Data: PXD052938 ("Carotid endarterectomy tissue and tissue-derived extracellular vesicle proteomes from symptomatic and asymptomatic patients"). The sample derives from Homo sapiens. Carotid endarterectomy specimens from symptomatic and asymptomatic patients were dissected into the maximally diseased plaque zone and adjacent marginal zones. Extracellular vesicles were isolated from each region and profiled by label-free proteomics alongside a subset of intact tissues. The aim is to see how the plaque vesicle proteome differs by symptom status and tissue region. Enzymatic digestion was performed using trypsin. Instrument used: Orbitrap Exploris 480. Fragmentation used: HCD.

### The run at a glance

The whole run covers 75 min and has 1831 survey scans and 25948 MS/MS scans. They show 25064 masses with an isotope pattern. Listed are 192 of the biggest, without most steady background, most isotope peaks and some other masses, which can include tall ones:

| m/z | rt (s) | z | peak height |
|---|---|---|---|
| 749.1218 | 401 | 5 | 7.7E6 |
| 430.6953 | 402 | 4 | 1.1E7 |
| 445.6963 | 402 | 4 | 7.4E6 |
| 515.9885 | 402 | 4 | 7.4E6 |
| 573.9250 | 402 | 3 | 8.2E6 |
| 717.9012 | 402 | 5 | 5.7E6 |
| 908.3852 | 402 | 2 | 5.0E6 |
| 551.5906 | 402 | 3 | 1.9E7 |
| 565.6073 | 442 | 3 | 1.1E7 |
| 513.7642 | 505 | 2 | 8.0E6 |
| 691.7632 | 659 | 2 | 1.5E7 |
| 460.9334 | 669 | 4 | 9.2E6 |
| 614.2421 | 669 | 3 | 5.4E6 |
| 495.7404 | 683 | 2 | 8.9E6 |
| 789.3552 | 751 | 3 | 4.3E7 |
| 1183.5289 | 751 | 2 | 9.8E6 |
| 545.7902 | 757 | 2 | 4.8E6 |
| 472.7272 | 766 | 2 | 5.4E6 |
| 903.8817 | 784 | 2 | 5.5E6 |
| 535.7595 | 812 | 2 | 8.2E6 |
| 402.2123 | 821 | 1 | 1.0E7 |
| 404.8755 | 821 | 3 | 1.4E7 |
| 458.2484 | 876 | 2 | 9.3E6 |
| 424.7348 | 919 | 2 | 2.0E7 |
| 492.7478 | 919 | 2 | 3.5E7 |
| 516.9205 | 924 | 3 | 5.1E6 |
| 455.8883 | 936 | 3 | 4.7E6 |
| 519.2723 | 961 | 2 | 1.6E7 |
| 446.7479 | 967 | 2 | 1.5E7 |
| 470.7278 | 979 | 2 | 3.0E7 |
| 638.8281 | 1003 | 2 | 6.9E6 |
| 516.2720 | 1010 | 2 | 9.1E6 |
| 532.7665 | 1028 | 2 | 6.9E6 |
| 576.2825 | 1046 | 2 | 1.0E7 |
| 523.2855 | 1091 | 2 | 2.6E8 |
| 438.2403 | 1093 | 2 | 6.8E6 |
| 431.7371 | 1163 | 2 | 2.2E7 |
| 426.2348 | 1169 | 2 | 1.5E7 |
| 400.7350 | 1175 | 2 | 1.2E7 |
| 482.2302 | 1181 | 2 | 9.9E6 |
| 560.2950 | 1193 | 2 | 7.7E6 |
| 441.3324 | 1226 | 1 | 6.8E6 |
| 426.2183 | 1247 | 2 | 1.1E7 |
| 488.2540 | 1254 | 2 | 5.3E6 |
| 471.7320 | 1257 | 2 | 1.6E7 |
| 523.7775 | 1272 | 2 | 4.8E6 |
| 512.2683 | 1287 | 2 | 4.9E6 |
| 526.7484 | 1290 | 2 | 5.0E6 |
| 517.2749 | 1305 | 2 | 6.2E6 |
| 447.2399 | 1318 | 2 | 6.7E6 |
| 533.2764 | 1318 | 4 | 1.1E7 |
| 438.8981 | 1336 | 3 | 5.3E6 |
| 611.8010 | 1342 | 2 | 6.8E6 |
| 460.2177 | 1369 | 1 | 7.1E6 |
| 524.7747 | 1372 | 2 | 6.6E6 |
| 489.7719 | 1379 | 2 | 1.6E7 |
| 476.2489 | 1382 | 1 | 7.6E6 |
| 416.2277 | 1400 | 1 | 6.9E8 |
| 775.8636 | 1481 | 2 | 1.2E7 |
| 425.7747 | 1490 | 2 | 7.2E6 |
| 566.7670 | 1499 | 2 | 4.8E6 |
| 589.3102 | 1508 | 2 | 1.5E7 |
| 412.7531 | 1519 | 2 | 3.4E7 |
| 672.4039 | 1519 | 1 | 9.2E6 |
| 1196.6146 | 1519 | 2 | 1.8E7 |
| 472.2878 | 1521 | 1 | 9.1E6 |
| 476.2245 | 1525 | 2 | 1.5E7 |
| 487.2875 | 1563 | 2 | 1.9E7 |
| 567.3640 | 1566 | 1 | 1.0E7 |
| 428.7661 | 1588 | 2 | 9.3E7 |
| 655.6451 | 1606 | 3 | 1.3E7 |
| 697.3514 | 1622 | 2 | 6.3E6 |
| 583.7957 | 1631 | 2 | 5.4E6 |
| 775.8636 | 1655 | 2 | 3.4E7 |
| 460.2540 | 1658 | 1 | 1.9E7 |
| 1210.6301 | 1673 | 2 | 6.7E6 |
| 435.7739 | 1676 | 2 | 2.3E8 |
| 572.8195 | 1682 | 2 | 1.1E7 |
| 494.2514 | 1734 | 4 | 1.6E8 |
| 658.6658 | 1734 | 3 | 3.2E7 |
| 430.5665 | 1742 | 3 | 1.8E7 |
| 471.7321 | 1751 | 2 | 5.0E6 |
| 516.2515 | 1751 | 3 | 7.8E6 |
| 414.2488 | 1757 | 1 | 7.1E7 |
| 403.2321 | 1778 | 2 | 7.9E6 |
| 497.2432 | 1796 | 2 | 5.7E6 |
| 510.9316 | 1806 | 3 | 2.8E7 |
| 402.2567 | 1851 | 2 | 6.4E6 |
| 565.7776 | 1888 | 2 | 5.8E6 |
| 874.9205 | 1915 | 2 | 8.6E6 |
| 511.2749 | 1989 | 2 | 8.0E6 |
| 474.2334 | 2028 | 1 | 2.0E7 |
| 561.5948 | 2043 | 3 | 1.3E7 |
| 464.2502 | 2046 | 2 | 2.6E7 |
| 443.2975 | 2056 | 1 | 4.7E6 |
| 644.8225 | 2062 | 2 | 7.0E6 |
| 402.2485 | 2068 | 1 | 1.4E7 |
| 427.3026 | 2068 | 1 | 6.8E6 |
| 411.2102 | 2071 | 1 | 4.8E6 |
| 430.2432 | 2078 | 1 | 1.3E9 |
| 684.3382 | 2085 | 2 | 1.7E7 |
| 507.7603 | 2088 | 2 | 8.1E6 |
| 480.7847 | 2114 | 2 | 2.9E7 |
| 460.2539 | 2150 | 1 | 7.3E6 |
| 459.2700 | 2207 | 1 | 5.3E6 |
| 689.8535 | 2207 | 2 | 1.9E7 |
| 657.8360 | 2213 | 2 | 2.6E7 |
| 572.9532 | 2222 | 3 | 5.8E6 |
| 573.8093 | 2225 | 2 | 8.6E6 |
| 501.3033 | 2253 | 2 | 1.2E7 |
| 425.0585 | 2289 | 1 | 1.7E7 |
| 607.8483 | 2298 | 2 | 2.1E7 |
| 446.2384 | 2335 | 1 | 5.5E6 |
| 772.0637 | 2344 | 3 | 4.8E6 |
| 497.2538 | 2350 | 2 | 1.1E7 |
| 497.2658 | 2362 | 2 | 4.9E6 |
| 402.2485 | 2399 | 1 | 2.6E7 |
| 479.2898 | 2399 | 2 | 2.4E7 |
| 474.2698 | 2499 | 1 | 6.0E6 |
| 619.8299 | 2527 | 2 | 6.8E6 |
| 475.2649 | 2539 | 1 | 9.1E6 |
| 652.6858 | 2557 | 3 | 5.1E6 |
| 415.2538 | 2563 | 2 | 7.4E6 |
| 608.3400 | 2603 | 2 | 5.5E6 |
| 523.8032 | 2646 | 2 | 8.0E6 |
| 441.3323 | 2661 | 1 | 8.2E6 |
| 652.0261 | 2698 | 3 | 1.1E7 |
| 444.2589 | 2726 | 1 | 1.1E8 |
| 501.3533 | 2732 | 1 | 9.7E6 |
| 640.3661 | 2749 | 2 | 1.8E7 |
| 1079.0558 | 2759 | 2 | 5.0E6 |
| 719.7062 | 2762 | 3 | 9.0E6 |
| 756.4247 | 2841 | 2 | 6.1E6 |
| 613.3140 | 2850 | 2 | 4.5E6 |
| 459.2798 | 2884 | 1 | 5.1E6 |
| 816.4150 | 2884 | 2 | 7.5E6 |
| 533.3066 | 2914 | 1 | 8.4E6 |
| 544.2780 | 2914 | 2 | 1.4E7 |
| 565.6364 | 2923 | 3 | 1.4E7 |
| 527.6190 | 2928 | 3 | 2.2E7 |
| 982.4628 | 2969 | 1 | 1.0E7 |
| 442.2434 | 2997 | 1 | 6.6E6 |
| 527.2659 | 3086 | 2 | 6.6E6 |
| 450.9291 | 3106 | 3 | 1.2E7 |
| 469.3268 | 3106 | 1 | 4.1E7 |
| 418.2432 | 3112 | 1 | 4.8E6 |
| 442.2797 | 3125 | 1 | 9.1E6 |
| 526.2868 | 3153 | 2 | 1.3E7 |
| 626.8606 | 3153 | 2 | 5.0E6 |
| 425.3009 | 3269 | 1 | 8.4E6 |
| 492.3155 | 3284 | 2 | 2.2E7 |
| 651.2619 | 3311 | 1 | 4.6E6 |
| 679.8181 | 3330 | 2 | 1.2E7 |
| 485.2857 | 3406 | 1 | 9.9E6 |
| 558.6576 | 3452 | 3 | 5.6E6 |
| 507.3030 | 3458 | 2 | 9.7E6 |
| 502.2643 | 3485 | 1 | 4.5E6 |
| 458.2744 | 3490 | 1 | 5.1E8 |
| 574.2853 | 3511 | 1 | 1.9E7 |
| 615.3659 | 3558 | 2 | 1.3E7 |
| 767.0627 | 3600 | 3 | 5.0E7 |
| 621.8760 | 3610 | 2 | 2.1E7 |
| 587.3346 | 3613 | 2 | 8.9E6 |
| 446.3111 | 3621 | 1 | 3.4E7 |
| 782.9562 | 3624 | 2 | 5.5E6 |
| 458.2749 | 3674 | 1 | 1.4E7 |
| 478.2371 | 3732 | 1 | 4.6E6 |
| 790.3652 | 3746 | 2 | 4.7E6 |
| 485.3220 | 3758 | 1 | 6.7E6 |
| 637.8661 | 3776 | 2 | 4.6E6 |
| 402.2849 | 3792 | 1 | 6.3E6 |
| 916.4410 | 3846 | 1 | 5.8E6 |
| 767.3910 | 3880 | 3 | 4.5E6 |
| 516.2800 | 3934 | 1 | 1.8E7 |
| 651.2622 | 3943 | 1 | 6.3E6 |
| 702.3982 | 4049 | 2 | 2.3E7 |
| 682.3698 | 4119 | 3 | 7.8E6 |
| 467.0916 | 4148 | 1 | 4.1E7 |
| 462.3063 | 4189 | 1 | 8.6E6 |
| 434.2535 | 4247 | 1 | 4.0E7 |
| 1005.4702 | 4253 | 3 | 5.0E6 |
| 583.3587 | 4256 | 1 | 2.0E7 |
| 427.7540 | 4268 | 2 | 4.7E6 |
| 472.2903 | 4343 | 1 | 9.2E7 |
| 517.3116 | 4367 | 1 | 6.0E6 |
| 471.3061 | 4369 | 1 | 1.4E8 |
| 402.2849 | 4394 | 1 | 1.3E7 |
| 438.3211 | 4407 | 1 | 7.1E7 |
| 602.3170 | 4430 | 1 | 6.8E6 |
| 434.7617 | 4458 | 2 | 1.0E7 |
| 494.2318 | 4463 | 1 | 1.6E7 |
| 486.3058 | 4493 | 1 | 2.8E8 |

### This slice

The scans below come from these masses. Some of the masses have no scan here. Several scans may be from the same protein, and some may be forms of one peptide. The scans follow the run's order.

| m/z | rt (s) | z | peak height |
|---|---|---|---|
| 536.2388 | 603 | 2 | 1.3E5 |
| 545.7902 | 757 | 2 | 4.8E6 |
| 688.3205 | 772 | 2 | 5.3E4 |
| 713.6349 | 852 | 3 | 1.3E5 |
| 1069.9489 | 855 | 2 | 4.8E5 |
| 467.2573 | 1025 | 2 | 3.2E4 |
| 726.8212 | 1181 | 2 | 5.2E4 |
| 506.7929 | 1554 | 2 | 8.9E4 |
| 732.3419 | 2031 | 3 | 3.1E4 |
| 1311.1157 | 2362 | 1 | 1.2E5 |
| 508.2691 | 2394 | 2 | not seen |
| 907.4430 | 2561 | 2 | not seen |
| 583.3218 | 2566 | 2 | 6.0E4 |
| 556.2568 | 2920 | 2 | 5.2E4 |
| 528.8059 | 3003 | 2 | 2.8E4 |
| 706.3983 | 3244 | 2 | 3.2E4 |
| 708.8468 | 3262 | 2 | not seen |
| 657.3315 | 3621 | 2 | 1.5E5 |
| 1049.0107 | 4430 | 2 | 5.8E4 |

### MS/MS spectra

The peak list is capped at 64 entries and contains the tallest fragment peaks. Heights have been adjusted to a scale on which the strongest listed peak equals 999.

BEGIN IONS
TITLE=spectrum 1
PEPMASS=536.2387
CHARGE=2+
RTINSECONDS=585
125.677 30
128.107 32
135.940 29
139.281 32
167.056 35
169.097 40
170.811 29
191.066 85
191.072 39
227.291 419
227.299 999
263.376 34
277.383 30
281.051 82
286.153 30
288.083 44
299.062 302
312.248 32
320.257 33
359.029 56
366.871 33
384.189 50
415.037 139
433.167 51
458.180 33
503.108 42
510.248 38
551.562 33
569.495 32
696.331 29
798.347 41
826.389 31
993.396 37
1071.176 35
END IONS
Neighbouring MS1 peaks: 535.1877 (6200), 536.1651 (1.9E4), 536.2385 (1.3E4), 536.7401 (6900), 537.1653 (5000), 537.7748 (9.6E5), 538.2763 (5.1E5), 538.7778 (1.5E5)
Fragment ions:
169.10	b2
191.07	y2
288.08	y3-NH3
384.19	b4
433.17	y5
696.33	b8
Best candidate: APNTPASGANGD
Assignment confidence: probable, 90%
From: Protease 1 (P15636, Achromobacter lyticus), a common contaminant

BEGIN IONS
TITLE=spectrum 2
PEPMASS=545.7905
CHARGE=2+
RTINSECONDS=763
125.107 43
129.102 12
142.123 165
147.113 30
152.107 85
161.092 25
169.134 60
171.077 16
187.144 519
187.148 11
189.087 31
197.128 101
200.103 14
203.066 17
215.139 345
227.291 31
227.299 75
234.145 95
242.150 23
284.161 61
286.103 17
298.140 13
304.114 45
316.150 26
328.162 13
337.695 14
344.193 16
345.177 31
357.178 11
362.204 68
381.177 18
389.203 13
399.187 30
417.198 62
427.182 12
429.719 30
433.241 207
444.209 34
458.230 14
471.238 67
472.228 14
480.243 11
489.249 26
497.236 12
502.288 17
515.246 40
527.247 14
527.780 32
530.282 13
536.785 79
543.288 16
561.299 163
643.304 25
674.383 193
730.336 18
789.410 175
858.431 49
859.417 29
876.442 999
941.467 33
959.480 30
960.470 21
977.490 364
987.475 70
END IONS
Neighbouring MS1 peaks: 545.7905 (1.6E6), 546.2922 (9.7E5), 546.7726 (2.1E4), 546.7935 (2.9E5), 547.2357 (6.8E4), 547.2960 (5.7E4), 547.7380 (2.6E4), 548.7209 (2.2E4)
Fragment ions:
129.10	y1-H2O
147.11	y1
161.09	internal-TS-CO
171.08	internal-TS-H2O
187.14	a2
189.09	internal-TS
197.13	b2-H2O
200.10	internal-QA
203.07	internal-SD
215.14	b2
234.15	y2
242.15	internal-LQ
284.16	b3-H2O
286.10	internal-TSD-H2O
298.14	internal-SDL-H2O
304.11	internal-TSD
316.15	internal-SDL
328.16	internal-QAQ
337.70	y6++
344.19	y3-H2O
345.18	y3-NH3
357.18	internal-DLQ
362.20	y3
389.20	a4
399.19	b4-H2O
417.20	b4
429.72	y8-H2O++
433.24	y4
444.21	internal-SDLQ
480.24	y9-H2O++
489.25	y9++
502.29	a5
530.28	b5
536.79	precursor-H2O++
543.29	y5-H2O
561.30	y5
674.38	y6
789.41	y7
858.43	y8-H2O
859.42	y8-NH3
876.44	y8
959.48	y9-H2O
960.47	y9-NH3
977.49	y9
Best candidate: LTSDLQAQSK
Assignment confidence: secure, 99%
From: Vitronectin (VTN, P04004)

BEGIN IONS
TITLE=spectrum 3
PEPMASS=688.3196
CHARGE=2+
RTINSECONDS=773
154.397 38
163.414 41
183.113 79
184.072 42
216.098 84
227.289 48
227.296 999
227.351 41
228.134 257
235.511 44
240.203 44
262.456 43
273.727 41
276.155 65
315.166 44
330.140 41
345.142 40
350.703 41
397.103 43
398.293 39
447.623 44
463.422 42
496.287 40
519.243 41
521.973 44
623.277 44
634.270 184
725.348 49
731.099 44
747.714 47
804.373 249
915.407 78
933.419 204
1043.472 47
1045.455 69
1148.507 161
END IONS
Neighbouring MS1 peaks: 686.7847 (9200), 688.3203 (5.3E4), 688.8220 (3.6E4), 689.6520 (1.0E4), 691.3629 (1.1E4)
Fragment ions:
216.10	internal-SQ
228.13	b2
276.16	y2
315.17	b3
330.14	internal-NSQ
345.14	internal-SQE
519.24	y4
634.27	y5
725.35	b7-NH3
804.37	y7
915.41	y8-H2O
933.42	y8
1043.47	y9-H2O
1148.51	y10
Best candidate: LNSQEGIDNEEK
Assignment confidence: secure, 99%
From: Plasma membrane calcium-transporting ATPase 4 (ATP2B4, P23634)

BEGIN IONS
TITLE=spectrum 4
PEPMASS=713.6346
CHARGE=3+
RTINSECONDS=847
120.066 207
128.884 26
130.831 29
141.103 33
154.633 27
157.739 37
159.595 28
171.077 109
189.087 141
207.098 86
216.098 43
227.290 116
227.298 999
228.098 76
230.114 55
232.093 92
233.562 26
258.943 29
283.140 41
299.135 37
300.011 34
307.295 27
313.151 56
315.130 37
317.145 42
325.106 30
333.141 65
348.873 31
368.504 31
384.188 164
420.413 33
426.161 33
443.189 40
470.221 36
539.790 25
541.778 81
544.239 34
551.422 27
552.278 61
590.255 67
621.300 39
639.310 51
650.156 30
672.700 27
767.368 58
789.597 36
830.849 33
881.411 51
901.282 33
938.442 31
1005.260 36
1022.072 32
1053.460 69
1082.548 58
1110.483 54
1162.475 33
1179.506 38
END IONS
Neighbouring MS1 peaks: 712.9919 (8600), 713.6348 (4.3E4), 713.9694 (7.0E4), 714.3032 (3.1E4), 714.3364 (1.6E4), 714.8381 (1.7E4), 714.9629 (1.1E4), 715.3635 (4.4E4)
Fragment ions:
120.07	y1
141.10	a2
189.09	y2-H2O
207.10	y2
216.10	internal-ASG
232.09	internal-SGS
283.14	b3
299.14	internal-SQT-H2O
313.15	internal-PNT
317.15	internal-SQT
333.14	y4-H2O
384.19	b4
552.28	b6
621.30	b7-H2O
639.31	b7
767.37	b9
881.41	b10
938.44	b11
1053.46	b12
1110.48	b13
1179.51	b14-H2O
Best candidate: APNTPASGANGDGSM[+15.9949]SQTQSGST
Assignment confidence: secure, 99%
From: Protease 1 (P15636, Achromobacter lyticus), a common contaminant

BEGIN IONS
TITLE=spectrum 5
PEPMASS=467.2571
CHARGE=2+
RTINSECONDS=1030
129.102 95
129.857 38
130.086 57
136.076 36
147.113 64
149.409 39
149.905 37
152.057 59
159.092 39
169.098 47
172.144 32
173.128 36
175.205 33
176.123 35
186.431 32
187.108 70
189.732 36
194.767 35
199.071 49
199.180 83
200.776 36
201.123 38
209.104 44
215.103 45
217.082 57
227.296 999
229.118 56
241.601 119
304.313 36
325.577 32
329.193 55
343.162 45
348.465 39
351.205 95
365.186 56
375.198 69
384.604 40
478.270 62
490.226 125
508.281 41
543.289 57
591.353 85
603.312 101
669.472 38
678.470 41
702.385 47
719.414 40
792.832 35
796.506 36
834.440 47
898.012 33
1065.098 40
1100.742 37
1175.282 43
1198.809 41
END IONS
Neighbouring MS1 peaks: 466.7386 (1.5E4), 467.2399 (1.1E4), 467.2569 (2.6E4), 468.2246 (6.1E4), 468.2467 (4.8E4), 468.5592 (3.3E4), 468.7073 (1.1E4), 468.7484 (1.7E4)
Fragment ions:
129.10	y1-H2O
130.09	y1-NH3
147.11	y1
187.11	a2
201.12	y2-NH3
215.10	b2
343.16	b3
365.19	y3
478.27	y4
591.35	y5
702.39	y6-NH3
719.41	y6
834.44	y7
Best candidate: VDQIIM[+15.9949]AK
Assignment confidence: secure, 99%
From: T-complex protein 1 subunit theta (CCT8, P50990)

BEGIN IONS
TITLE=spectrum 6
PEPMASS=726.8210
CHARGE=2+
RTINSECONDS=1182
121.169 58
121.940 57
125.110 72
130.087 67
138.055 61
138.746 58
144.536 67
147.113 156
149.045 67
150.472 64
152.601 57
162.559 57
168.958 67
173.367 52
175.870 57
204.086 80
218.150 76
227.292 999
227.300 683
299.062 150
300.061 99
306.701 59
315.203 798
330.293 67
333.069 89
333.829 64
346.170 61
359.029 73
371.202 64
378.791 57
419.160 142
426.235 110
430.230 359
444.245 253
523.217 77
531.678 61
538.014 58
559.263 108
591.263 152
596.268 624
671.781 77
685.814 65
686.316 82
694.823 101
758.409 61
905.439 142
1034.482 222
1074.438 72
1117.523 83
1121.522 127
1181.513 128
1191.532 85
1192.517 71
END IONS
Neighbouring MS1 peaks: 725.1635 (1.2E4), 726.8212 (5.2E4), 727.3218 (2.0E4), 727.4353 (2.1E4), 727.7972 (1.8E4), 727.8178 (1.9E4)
Fragment ions:
130.09	y1-NH3
147.11	y1
218.15	y2
315.20	y3
419.16	b4
426.24	y4-H2O
444.25	y4
559.26	y10-CH4SO++
591.26	y10++
694.82	precursor-CH4SO++
758.41	y7
905.44	y8
1034.48	y9
1074.44	b10-CH4SO
1117.52	y10-CH4SO
1181.51	y10
Best candidate: DGVM[+15.9949]EM[+15.9949]NSIEPAK
Assignment confidence: secure, 99%
From: Solute carrier family 2, facilitated glucose transporter member 3 (SLC2A3, P11169)

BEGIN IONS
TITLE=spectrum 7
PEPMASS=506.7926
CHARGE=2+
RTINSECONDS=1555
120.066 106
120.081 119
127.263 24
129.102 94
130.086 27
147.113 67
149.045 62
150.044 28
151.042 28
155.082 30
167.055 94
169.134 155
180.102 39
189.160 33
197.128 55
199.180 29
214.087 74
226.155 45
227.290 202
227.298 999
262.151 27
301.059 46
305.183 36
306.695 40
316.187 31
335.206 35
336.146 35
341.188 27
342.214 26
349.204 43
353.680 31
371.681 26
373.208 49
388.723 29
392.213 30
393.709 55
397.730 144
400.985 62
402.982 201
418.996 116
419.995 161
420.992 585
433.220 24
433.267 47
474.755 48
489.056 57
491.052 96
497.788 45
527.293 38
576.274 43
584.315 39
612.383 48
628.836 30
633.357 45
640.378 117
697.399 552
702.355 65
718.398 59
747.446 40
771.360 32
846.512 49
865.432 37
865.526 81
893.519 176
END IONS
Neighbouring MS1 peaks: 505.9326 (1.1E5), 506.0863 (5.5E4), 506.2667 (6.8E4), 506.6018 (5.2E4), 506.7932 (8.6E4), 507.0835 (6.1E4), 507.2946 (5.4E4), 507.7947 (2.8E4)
Fragment ions:
120.07	y1
316.19	y3
349.20	b6++
373.21	y4
388.72	b7-H2O++
397.73	b7++
497.79	precursor-H2O++
527.29	b4
612.38	a5
640.38	b5
697.40	b6
865.53	a8
893.52	b8
Best candidate: LREQLGPVT
Assignment confidence: probable, 95%
From: Apolipoprotein A-I (APOA1, P02647)

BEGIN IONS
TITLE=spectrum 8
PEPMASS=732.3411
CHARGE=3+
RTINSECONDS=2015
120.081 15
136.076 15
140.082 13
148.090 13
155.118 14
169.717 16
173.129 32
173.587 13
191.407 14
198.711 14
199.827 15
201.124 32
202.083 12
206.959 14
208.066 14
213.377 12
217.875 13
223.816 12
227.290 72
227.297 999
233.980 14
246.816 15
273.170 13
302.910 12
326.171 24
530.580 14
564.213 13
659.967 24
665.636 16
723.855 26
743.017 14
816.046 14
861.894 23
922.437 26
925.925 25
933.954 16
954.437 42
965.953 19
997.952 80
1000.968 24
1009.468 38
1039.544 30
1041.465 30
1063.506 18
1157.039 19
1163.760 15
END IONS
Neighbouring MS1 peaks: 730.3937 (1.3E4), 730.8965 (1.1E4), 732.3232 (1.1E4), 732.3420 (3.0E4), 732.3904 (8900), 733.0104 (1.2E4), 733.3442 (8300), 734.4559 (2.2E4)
Fragment ions:
120.08	imm(F)
173.13	a2
201.12	b2
665.64	y18+++
723.86	y12++
861.89	y14++
922.44	y17-CH4SO++
925.93	y16++
954.44	y17++
965.95	y18-CH4SO++
997.95	y18++
1009.47	y19-CH4SO++
1041.47	y19++
1063.51	y9
Best candidate: LSSGGAEM[+15.9949]FHVQEM[+15.9949]VVGQEK
Assignment confidence: probable, 90%
From: Integrin alpha-9 (ITGA9, Q13797)

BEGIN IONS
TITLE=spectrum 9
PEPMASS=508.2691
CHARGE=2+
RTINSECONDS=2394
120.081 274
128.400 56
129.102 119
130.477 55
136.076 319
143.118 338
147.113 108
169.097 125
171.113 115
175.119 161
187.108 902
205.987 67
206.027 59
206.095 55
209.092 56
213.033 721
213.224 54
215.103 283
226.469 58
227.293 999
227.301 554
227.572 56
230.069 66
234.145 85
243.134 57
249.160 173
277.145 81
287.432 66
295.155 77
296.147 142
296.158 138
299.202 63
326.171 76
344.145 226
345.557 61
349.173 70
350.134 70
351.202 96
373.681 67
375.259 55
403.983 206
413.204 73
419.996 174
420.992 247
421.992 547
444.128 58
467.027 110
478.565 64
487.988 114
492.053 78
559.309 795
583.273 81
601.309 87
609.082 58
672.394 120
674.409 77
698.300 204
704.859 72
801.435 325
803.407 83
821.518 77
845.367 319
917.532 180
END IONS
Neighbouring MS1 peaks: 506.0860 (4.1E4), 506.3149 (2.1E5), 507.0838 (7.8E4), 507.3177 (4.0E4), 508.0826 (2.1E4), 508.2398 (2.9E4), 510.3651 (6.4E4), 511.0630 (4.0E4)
Fragment ions:
129.10	y1-H2O
147.11	y1
187.11	a2
215.10	b2
234.15	y2
326.17	internal-PLD
344.15	b3
349.17	y3
413.20	internal-PLDS
559.31	y5
672.39	y6
801.44	y7
Best candidate: DVEIPLDSK
Assignment confidence: secure, 99%
From: Laminin subunit alpha-4 (LAMA4, Q16363)

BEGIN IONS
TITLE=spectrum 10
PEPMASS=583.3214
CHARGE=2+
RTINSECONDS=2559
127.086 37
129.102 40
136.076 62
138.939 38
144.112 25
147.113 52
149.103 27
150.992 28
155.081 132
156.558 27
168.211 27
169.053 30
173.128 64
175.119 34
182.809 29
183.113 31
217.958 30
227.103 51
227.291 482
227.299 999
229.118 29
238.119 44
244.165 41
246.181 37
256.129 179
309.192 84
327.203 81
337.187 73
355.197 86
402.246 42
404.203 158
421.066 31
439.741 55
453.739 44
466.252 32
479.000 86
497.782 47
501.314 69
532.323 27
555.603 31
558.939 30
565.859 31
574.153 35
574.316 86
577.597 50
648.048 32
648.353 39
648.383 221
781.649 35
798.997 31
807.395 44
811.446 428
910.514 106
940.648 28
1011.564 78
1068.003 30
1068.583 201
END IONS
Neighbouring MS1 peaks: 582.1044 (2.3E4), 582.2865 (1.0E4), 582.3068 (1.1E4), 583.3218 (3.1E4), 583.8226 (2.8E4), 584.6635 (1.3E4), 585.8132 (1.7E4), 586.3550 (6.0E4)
Fragment ions:
127.09	a2
136.08	imm(Y)
155.08	b2
175.12	y1
238.12	b3-H2O
256.13	b3
327.20	a4
337.19	b4-H2O
355.20	b4
402.25	y3
501.31	y4
574.32	precursor-H2O++
648.38	y5
811.45	y6
910.51	y7
1011.56	y8
1068.58	y9
Best candidate: PGTVYFVQVR
Assignment confidence: secure, 99%
From: Cytokine receptor-like factor 1 (CRLF1, O75462)

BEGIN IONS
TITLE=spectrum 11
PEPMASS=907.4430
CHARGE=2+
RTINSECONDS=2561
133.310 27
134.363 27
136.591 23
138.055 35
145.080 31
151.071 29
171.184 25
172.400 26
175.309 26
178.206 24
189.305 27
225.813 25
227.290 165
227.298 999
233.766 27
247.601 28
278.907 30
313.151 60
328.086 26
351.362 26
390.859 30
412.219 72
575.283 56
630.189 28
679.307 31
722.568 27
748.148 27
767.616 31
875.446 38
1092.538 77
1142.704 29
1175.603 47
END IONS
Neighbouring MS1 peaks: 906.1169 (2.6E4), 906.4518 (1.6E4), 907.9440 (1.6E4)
Fragment ions:
313.15	b3
412.22	b4
575.28	b5
679.31	y6
875.45	precursor-CH4SO++
1092.54	y11
1175.60	y12-CH4SO
Best candidate: PSQVYFGGTVVGEQAM[+15.9949]K
Assignment confidence: probable, 90%
From: Integrin alpha-6 (ITGA6, P23229)

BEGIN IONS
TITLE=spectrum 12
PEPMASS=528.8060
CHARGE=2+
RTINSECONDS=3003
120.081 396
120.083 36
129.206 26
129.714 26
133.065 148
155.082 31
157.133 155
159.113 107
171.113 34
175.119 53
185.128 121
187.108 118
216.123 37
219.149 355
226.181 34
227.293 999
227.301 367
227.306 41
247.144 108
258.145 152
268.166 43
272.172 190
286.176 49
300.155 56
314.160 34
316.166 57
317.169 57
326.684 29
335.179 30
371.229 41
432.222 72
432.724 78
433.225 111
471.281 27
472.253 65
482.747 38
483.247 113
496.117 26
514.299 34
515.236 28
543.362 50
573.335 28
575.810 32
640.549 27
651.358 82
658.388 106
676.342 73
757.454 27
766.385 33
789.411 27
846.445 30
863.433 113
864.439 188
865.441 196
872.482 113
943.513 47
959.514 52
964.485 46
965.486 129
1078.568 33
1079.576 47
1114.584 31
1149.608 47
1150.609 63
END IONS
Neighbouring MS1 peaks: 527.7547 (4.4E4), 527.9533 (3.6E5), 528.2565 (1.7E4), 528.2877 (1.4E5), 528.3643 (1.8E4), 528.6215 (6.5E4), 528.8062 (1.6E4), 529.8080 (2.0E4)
Fragment ions:
157.13	a2
175.12	y1
185.13	b2
300.16	b3
543.36	y5
658.39	y6
757.45	y7
872.48	y8
943.51	y9
Best candidate: LADVDAILAR
Assignment confidence: probable, 90%
From: Laminin subunit beta-2 (LAMB2, P55268)

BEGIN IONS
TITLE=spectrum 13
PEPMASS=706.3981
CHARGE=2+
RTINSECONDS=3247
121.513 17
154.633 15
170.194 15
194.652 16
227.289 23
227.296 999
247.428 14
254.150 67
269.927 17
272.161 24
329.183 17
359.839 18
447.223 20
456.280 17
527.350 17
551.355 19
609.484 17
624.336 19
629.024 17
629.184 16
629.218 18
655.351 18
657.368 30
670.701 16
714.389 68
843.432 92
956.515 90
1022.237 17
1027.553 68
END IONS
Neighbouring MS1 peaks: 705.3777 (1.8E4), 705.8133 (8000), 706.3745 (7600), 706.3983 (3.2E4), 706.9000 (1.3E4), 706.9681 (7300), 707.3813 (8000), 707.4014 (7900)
Fragment ions:
254.15	b3-H2O
272.16	b3
329.18	internal-LSQ
456.28	b5
551.36	b6-H2O
657.37	y6
714.39	y7
843.43	y8
956.52	y9
1027.55	y10
Best candidate: GTLLALEGPGLSQR
Assignment confidence: probable, 90%
From: Thrombospondin-2 (THBS2, P35442)

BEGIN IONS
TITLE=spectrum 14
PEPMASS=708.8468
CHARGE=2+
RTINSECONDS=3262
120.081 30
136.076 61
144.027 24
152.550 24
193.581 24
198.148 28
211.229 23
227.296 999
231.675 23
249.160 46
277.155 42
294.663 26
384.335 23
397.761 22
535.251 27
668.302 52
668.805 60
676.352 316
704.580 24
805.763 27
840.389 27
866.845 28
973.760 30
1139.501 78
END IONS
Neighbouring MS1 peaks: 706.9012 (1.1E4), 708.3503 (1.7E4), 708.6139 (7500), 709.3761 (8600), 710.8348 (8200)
Fragment ions: none
Best candidate: unassigned

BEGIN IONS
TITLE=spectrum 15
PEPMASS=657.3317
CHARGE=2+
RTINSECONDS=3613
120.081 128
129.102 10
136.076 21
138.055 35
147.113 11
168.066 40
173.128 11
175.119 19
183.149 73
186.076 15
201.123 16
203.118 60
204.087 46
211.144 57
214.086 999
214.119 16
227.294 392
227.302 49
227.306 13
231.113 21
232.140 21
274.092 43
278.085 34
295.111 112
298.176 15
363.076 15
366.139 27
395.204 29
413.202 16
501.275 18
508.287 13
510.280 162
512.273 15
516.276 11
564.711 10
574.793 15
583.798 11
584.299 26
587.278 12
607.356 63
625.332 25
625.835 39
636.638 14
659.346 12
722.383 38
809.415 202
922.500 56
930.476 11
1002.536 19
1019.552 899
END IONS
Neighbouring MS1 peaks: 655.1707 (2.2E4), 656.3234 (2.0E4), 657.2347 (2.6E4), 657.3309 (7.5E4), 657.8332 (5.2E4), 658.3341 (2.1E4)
Fragment ions:
120.08	imm(F)
136.08	imm(Y)
173.13	internal-LS-CO
175.12	y1
183.15	internal-PL-CO
201.12	internal-LS
211.14	internal-PL
231.11	b2-CH4SO
232.14	y2
295.11	b2
298.18	internal-PLS
395.20	y3
413.20	internal-PLSD
501.28	y9-H2O++
508.29	y4
510.28	y9++
512.27	internal-PLSDV
574.79	y10-H2O++
583.80	y10++
607.36	y5
625.33	precursor-CH4SO++
625.84	precursor-CH4SO++ 13C
722.38	y6
809.42	y7
922.50	y8
1019.55	y9
Best candidate: FM[+15.9949]PLSDVLYGR
Assignment confidence: secure, 99%
From: ADP-ribosyl cyclase/cyclic ADP-ribose hydrolase 2 (BST1, Q10588)

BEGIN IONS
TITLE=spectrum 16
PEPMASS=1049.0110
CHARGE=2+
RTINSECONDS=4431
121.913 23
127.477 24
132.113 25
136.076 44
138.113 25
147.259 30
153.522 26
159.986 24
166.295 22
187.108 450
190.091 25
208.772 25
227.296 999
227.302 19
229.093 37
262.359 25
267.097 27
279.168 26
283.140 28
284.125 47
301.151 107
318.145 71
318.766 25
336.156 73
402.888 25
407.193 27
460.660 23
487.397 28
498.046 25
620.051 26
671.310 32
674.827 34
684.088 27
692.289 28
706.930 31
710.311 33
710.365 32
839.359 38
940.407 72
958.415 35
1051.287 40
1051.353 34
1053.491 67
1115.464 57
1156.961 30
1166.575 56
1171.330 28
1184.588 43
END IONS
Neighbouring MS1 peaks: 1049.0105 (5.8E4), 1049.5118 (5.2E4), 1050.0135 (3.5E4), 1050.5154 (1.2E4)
Fragment ions:
136.08	imm(Y)
187.11	y2
283.14	y3-H2O
284.13	y3-NH3
301.15	y3
318.15	b3-H2O
336.16	b3
407.19	b4
671.31	y7
692.29	b7-H2O
839.36	b8-H2O
940.41	b9-H2O
958.42	b9
1053.49	b10-H2O
1166.58	b11-H2O
1184.59	b11
Best candidate: ATYATSDFTLLELNNAANPA
Assignment confidence: probable, 90%
From: Protease 1 (P15636, Achromobacter lyticus), a common contaminant

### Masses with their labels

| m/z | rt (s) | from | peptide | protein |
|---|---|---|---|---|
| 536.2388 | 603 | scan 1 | APNTPASGANGD | Protease 1 (P15636) of Achromobacter lyticus, a contaminant |
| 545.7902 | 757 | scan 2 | LTSDLQAQSK | VTN |
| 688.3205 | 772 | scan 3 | LNSQEGIDNEEK | ATP2B4 |
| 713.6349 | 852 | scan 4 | APNTPASGANGDGSM[+15.9949]SQTQSGST | Protease 1 (P15636) of Achromobacter lyticus, a contaminant |
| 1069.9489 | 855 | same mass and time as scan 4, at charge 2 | APNTPASGANGDGSM[+15.9949]SQTQSGST | Protease 1 (P15636) of Achromobacter lyticus, a contaminant |
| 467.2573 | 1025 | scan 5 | VDQIIM[+15.9949]AK | CCT8 |
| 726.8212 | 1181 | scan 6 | DGVM[+15.9949]EM[+15.9949]NSIEPAK | SLC2A3 |
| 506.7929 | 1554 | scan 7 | LREQLGPVT | APOA1 |
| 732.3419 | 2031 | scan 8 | LSSGGAEM[+15.9949]FHVQEM[+15.9949]VVGQEK | ITGA9 |
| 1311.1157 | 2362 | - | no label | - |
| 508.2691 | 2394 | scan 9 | DVEIPLDSK | LAMA4 |
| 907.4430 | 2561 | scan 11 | PSQVYFGGTVVGEQAM[+15.9949]K | ITGA6 |
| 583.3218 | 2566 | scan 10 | PGTVYFVQVR | CRLF1 |
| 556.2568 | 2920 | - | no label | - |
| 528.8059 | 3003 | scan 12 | LADVDAILAR | LAMB2 |
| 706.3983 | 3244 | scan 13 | GTLLALEGPGLSQR | THBS2 |
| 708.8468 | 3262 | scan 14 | no label | - |
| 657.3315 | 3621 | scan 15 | FM[+15.9949]PLSDVLYGR | BST1 |
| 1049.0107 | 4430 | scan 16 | ATYATSDFTLLELNNAANPA | Protease 1 (P15636) of Achromobacter lyticus, a contaminant |

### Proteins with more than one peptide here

- Scans 1, 4 and 16: 3 peptides of Protease 1 (P15636, Achromobacter lyticus), a common contaminant. These scans cover residues 287-309 and 312-331 of its 653 residues.